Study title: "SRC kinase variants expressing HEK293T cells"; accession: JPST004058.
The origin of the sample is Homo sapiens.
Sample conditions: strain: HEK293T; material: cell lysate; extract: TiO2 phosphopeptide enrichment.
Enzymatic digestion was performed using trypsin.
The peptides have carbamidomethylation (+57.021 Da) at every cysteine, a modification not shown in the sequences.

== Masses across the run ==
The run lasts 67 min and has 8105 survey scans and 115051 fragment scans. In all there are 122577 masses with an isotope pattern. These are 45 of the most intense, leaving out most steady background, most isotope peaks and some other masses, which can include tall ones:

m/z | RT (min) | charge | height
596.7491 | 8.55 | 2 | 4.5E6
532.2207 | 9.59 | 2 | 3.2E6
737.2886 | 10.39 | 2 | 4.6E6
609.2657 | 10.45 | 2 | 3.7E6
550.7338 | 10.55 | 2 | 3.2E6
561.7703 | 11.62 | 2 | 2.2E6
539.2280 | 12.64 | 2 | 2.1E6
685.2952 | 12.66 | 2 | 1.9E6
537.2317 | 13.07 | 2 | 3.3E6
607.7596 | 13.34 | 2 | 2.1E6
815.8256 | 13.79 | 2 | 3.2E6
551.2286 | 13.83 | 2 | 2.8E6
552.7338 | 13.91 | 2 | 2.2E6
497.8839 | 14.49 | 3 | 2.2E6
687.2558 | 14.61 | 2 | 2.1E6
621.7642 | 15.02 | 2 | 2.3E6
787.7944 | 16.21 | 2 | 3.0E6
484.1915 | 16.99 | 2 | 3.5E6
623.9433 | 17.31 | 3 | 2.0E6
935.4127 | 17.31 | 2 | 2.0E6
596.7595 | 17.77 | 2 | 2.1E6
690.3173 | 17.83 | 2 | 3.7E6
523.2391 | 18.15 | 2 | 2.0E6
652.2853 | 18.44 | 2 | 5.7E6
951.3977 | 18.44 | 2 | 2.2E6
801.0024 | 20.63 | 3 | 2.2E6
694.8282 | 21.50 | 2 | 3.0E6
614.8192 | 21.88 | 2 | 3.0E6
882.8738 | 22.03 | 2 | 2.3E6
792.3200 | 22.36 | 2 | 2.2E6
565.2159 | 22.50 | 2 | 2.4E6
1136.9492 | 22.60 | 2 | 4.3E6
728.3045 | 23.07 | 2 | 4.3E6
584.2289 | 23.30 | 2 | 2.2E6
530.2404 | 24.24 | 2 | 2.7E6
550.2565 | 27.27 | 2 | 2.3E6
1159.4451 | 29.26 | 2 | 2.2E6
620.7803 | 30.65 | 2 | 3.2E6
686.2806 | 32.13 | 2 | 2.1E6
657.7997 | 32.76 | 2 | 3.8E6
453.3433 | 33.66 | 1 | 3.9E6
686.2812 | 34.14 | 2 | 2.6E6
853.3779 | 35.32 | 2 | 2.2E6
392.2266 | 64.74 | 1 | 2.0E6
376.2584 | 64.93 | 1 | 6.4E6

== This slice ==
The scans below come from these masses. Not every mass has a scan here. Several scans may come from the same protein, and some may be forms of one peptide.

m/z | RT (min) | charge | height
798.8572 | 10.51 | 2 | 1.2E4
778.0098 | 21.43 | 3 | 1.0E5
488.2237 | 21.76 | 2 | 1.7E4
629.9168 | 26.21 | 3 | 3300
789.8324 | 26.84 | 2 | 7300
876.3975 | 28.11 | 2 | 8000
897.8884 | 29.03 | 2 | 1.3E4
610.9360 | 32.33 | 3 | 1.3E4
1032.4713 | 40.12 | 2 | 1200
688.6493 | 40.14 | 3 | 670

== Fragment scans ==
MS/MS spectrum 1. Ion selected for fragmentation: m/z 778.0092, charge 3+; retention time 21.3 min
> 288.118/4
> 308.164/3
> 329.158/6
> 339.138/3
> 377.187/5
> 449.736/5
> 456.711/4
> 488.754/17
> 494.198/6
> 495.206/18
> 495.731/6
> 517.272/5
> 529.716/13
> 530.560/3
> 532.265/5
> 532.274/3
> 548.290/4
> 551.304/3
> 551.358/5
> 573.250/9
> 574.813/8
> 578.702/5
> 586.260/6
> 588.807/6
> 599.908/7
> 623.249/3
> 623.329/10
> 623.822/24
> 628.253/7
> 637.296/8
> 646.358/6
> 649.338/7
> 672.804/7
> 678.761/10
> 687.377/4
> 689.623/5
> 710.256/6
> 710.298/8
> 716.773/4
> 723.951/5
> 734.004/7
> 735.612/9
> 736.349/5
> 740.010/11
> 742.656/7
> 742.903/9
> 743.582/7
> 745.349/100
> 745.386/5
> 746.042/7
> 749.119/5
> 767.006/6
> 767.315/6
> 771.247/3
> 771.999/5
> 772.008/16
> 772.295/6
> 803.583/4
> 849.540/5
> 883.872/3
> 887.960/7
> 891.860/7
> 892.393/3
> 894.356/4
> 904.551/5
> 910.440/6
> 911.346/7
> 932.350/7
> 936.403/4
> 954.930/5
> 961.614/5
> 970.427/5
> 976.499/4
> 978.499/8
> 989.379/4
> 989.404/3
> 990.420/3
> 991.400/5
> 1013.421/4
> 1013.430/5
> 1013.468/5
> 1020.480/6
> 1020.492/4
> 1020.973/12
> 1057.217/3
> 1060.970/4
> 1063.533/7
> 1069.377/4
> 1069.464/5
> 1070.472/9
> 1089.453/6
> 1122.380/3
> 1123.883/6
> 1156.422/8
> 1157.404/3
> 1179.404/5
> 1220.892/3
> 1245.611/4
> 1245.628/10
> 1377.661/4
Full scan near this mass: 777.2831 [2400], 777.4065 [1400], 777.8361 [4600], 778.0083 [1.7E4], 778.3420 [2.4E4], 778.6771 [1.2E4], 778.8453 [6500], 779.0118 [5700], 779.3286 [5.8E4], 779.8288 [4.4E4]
Fragment ions:
- 649.338: y6
- 989.404: y8
- 495.206: y8²⁺
- 1156.422: y9
- 578.702: y9²⁺
- 678.761: y11²⁺
- 1069.464: y18²⁺
- 551.304: b5
- 976.499: b9
- 488.754: b9²⁺
- 1063.533: b10
- 532.265: b10²⁺
- 588.807: b11²⁺
- 529.716: y9-H3PO4²⁺
- 586.260: y10-H3PO4²⁺
- 1020.480: y18-H3PO4²⁺
- 1060.970: y18-NH3²⁺
- 377.187: b4-H2O
- 1245.628: b12-H3PO4
- 623.329: b12-H3PO4²⁺
- 883.872: b15-H2O²⁺
- 1013.430: b18-H2O²⁺
- 745.349: precursor-H3PO4³⁺
- 772.008: precursor-H2O³⁺
- 1020.973: y18-H3PO4²⁺ iso1
Putative IDs:
* GHLSRPEAQSLS[Phospho]PY[Phospho]TTSANR, 75%
* GHLSRPEAQSLS[Phospho]PYTTS[Phospho]ANR, 10%
Localization is not certain.

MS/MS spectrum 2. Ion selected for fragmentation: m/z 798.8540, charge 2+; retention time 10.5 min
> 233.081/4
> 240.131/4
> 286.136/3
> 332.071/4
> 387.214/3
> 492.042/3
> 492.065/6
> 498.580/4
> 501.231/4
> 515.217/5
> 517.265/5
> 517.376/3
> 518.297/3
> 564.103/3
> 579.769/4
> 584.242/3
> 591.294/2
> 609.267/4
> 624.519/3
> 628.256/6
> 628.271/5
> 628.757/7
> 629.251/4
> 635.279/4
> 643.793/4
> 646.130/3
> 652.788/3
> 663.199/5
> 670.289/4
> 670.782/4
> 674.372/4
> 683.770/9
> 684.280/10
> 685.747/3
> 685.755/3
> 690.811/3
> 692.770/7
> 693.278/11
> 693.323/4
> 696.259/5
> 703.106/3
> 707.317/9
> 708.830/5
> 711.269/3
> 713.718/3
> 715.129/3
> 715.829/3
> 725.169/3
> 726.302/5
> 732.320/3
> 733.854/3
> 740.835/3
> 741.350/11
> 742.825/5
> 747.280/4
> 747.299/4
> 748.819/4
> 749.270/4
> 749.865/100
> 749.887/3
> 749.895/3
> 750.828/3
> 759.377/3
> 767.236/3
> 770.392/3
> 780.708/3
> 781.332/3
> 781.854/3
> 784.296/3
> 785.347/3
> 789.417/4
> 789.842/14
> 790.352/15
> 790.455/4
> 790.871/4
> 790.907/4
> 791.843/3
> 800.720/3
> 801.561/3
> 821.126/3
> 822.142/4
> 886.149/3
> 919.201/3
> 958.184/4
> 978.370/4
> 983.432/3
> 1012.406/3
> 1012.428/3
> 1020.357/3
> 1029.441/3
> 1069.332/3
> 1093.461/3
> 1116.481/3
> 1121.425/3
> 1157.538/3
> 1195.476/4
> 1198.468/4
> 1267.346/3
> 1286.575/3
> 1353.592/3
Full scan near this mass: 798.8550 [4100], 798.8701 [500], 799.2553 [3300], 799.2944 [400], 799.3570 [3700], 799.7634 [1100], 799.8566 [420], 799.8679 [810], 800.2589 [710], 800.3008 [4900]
Fragment ions:
- 517.265: y4
- 1198.468: y9
- 628.256: y10²⁺
- 692.770: y11²⁺
- 770.392: y6-NH3
- 1157.538: y10-H3PO4
- 1286.575: y11-H3PO4
- 643.793: y11-H3PO4²⁺
- 683.770: y11-H2O²⁺
- 693.323: y12-H3PO4²⁺
- 749.865: precursor-H3PO4²⁺
- 789.842: precursor-H2O²⁺
- 790.352: precursor-NH3²⁺
- 628.757: y10²⁺ iso1
- 693.278: y11²⁺ iso1
Putative IDs:
* LVEGES[Phospho]DNRNQQK, 90%

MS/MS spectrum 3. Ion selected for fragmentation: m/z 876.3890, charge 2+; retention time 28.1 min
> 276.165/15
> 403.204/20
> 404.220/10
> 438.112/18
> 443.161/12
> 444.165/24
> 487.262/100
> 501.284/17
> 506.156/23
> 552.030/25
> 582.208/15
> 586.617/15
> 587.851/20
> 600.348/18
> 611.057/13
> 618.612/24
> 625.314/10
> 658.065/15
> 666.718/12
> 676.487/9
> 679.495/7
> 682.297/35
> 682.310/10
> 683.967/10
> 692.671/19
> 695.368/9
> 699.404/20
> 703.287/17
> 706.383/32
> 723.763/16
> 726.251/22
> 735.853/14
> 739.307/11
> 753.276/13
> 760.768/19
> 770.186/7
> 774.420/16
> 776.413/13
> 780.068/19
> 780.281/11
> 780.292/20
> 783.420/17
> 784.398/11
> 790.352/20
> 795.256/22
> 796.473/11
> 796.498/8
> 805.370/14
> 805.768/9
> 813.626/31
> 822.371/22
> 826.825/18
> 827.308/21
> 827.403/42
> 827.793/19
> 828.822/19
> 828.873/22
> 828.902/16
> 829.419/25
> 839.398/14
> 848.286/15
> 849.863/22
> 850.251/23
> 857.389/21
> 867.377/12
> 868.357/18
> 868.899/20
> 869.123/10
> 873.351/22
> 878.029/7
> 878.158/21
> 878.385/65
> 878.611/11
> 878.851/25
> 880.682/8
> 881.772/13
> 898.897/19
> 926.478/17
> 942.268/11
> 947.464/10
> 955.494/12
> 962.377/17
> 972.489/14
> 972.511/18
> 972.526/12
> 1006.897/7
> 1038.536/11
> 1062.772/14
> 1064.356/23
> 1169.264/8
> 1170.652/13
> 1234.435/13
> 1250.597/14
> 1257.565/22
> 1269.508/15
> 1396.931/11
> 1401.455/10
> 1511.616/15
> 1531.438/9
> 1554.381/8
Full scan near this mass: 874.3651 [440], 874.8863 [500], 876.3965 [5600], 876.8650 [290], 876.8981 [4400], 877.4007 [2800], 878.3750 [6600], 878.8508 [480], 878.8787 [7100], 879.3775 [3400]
Fragment ions:
- 276.165: y2
- 404.220: y4
- 774.420: y7
- 972.511: y9
- 780.281: b6
- 703.287: b12²⁺
- 955.494: y9-NH3
- 682.297: b6-H3PO4
- 1250.597: b11-H3PO4
- 827.403: precursor-H3PO4²⁺
- 867.377: precursor-H2O²⁺
Putative IDs:
* Y[Phospho]GGLKT[Phospho]PTQLEGATR, 90%

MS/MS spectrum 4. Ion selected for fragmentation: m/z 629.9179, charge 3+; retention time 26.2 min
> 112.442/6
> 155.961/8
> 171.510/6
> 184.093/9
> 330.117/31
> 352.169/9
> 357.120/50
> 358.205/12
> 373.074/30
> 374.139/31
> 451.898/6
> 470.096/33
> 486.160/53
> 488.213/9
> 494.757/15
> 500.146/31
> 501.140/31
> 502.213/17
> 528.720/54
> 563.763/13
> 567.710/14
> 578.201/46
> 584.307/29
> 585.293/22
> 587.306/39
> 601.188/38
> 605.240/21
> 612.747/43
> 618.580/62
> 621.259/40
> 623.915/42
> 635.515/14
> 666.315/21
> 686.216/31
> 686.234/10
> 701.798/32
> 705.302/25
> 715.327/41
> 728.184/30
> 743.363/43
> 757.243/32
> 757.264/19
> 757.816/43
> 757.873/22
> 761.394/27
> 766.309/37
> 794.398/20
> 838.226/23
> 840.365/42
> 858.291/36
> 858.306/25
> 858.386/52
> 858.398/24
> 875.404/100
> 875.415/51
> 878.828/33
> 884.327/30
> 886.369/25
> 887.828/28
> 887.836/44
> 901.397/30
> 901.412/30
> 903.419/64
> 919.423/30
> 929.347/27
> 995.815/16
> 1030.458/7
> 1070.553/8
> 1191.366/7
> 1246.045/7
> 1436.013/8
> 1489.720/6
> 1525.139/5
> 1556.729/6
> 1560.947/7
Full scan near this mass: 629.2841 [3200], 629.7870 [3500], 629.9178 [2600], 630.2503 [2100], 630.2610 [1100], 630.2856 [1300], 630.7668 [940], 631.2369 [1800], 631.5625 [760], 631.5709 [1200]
Fragment ions:
- 715.327: y6
- 901.412: y7
- 1030.458: y8
- 701.798: y11²⁺
- 766.309: y12²⁺
- 887.828: y13²⁺
- 357.120: b2
- 486.160: b3
- 601.188: b4
- 858.291: b6
- 757.816: y12-NH3²⁺
- 878.828: y13-H2O²⁺
- 623.915: precursor-H2O³⁺
Putative IDs:
* LY[Phospho]EDQEEWMSHGQR, 99%

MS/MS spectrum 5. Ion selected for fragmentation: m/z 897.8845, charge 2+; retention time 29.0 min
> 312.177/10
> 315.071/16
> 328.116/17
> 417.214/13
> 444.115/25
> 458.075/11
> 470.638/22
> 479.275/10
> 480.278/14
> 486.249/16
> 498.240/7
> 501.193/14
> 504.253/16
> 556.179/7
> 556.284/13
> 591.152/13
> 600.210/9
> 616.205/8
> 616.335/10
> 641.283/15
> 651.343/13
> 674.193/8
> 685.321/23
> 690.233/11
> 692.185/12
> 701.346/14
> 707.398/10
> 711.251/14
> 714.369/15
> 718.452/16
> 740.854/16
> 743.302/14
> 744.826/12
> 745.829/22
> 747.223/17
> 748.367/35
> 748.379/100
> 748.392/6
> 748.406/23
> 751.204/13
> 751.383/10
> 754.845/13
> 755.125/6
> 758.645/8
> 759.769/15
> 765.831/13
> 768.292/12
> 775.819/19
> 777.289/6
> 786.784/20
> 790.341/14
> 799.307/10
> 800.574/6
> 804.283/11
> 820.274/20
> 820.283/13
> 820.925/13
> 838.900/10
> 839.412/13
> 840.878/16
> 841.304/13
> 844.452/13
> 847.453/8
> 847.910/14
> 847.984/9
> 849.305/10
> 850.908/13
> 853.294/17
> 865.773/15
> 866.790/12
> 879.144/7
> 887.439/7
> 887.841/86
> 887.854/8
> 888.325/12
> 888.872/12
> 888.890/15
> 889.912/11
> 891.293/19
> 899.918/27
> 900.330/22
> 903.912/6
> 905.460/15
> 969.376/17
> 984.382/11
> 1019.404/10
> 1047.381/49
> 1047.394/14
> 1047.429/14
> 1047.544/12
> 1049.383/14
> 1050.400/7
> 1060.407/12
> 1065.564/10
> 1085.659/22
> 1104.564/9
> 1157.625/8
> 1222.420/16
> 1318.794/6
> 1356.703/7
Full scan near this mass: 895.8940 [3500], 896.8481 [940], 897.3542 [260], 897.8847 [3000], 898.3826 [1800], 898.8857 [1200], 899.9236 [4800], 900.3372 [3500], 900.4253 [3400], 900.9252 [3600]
Fragment ions:
- 417.214: y4
- 504.253: y5
- 748.379: y7
- 847.453: y8
- 740.854: y15²⁺
- 315.071: b2
- 444.115: b3
- 820.274: b7
- 891.293: b8
- 1047.381: b10
- 486.249: y5-H2O
- 887.439: y9-NH3
- 674.193: b5-H2O
- 888.872: precursor-H2O²⁺
Putative IDs:
* AY[Phospho]ETM[Oxidation]AGAGVPFSANGR, 99%

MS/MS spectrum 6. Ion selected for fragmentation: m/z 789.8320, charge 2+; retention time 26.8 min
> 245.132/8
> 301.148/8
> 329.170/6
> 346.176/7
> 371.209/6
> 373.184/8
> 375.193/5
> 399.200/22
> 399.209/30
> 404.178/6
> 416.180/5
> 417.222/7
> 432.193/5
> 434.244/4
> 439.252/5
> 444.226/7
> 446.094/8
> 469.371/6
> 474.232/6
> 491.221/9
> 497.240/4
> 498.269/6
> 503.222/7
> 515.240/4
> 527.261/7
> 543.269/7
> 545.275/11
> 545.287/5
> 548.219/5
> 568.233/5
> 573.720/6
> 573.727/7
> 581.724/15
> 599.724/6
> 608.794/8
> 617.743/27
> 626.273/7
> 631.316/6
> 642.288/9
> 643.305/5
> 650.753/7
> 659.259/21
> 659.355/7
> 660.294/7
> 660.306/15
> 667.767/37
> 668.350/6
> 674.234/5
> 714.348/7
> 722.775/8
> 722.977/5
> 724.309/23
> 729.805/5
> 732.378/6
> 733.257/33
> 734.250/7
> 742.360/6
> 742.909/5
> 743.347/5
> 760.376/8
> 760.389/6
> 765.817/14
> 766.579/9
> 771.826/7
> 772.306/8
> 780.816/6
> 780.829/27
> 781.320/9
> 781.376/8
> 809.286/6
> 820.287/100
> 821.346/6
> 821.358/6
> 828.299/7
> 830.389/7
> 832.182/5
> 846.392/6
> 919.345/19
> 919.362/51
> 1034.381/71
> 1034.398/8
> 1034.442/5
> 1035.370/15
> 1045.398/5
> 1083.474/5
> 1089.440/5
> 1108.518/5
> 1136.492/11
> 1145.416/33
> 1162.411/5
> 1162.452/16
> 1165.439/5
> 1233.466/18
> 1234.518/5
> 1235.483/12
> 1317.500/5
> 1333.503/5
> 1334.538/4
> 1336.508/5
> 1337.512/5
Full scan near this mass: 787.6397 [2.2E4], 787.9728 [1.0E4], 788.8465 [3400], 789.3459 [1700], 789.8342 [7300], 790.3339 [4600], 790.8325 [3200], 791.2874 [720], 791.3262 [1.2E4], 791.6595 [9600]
Fragment ions:
- 375.193: y3
- 733.257: y5
- 820.287: y6
- 919.362: y7
- 1034.381: y8
- 1162.452: y9
- 581.724: y9²⁺
- 1233.466: y10
- 1334.538: y11
- 667.767: y11²⁺
- 724.309: y12²⁺
- 245.132: b2
- 346.176: b3
- 417.222: b4
- 545.275: b5
- 660.306: b6
- 846.392: b8
- 1089.440: b9
- 1333.503: b11
- 1145.416: y9-NH3
- 1317.500: y11-NH3
- 659.259: y11-NH3²⁺
- 399.209: b4-H2O
- 527.261: b5-H2O
- 642.288: b6-H2O
- 780.829: precursor-H2O²⁺
- 781.320: precursor-NH3²⁺
- 301.148: internal TAQ
- 416.180: internal TAQD
- 446.094: internal SY[Phospho]D
Putative IDs:
* MLTAQDVSY[Phospho]DEAR, 99%

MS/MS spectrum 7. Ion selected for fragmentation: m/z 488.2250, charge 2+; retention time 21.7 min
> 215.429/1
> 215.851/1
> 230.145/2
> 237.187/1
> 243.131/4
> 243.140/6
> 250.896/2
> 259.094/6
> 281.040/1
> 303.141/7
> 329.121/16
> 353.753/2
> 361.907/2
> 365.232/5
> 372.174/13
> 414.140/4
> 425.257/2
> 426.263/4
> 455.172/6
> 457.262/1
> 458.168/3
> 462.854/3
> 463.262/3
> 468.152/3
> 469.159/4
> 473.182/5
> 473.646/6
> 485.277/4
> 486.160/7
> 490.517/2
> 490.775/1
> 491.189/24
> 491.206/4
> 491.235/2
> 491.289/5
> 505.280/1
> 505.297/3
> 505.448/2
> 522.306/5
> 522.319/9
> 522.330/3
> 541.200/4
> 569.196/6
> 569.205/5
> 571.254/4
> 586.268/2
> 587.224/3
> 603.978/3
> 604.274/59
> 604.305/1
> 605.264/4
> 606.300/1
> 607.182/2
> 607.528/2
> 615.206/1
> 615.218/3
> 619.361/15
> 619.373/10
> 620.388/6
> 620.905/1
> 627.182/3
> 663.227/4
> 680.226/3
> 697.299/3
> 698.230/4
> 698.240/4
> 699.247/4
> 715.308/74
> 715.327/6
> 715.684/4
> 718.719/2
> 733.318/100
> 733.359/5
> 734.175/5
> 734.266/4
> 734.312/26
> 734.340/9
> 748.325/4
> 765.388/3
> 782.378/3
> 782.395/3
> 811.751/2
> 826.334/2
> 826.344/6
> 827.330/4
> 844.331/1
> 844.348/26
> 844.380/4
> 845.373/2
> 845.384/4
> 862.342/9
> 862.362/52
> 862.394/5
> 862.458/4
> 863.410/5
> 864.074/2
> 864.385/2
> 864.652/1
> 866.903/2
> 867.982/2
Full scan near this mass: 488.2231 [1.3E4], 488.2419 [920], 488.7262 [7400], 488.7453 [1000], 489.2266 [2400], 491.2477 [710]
Fragment ions:
- 491.189: y3
- 604.274: y4
- 733.318: y5
- 862.362: y6
- 243.131: b2
- 372.174: b3
- 473.182: y3-H2O
- 586.268: y4-H2O
- 715.308: y5-H2O
- 844.348: y6-H2O
- 259.094: internal EE
- 458.168: internal LY[Phospho]T
- 468.152: internal ELY[Phospho]-H2O
- 486.160: internal ELY[Phospho]
- 615.206: internal EELY[Phospho]
Putative IDs:
* LEELY[Phospho]TK, 50%

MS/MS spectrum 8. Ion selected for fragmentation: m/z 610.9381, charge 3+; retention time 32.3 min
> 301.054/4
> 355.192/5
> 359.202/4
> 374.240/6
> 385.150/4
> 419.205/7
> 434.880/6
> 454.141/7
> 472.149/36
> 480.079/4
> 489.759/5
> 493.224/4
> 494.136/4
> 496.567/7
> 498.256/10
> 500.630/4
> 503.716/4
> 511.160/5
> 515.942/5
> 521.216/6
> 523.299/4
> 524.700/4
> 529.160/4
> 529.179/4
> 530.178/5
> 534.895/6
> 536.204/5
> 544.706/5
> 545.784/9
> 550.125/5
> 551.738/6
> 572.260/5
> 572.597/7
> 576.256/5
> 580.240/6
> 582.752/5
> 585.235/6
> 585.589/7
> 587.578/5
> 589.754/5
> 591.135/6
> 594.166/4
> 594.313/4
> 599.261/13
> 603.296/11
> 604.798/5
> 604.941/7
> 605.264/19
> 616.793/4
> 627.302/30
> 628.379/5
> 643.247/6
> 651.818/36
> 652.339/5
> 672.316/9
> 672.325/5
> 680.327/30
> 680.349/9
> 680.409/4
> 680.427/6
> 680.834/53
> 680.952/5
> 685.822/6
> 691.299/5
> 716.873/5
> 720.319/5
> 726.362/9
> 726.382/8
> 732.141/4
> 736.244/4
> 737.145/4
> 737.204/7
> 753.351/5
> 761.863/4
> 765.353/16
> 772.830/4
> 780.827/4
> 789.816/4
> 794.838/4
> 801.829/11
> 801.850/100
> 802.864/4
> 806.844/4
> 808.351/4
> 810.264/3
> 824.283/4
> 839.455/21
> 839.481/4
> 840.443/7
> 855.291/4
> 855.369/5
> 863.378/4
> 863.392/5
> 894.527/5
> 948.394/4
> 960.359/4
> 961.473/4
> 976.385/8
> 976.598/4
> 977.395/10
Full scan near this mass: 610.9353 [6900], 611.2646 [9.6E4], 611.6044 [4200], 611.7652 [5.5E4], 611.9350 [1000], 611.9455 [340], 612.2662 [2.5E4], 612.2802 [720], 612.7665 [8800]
Fragment ions:
- 498.256: y3
- 627.302: y4
- 726.362: y5
- 839.455: y6
- 545.784: y8²⁺
- 603.296: y9²⁺
- 651.818: y10²⁺
- 680.327: y11²⁺
- 801.850: y12²⁺
- 572.597: y13³⁺
- 472.149: b3
- 529.160: b4
- 855.291: b7
- 454.141: b3-H2O
- 511.160: b4-H2O
- 544.706: b9-NH3²⁺
- 604.941: precursor-H2O³⁺
- 605.264: precursor-NH3³⁺
Putative IDs:
* DLY[Phospho]GPDNHLVEWHR, 99%

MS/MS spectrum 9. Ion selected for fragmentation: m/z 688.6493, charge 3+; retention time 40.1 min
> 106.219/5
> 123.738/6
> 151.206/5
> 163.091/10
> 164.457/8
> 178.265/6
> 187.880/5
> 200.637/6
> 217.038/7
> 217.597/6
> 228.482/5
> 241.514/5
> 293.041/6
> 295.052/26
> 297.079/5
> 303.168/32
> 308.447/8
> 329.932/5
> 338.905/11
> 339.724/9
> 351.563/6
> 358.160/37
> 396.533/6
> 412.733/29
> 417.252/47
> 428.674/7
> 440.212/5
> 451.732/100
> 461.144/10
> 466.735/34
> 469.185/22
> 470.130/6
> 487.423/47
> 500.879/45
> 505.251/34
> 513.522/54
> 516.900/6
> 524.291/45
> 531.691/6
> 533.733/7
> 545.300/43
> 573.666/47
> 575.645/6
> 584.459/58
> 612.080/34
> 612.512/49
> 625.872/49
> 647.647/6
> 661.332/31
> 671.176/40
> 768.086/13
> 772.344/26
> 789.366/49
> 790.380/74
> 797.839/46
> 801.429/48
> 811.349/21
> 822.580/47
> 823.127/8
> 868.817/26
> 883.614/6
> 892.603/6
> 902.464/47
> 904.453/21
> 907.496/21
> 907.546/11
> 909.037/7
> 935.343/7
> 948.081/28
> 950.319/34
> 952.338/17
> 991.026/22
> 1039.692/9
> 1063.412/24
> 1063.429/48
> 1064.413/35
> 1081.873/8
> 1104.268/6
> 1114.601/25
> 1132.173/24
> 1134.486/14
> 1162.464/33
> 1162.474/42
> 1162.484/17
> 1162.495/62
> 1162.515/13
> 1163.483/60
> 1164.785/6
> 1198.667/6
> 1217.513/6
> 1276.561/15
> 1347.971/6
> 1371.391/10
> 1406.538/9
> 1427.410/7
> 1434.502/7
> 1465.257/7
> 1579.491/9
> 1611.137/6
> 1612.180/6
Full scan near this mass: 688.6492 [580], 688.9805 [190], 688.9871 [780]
Fragment ions:
- 545.300: y4
- 789.366: y6
- 902.464: y7
- 451.732: y7²⁺
- 1114.601: y9
- 950.319: b7
- 1063.412: b8
- 1162.484: b9
- 772.344: y6-NH3
- 1134.486: a9
Putative IDs:
* Y[Phospho]IHPDDELVLEDELQR, 90%

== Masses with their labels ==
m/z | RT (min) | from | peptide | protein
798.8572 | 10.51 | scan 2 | LVEGES[Phospho]DNRNQQK | MTA2
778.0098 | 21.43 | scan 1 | GHLSRPEAQSLS[Phospho]PY[Phospho]TTSANR (uncertain) | MTA2, if the peptide is right
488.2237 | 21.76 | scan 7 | LEELY[Phospho]TK (uncertain) | PSMD13, if the peptide is right
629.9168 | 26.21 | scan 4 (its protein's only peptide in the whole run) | LY[Phospho]EDQEEWMSHGQR | ZNF518B (rests on one peptide)
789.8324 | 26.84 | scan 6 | MLTAQDVSY[Phospho]DEAR | SPTBN2
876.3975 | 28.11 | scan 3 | Y[Phospho]GGLKT[Phospho]PTQLEGATR | MTA2
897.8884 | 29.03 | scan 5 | AY[Phospho]ETM[Oxidation]AGAGVPFSANGR | MTA2
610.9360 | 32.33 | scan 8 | DLY[Phospho]GPDNHLVEWHR | SMARCD1 (or a close relative)
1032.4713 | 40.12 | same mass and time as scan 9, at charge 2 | Y[Phospho]IHPDDELVLEDELQR | POLD2
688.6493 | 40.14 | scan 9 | Y[Phospho]IHPDDELVLEDELQR | POLD2

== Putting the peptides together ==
- Scans 2, 3 and 5: 3 peptides of Metastasis-associated protein MTA2 (MTA2, O94776). These scans cover residues 161-173, 401-415 and 561-577 of its 668 residues. Scan 1 may belong here too.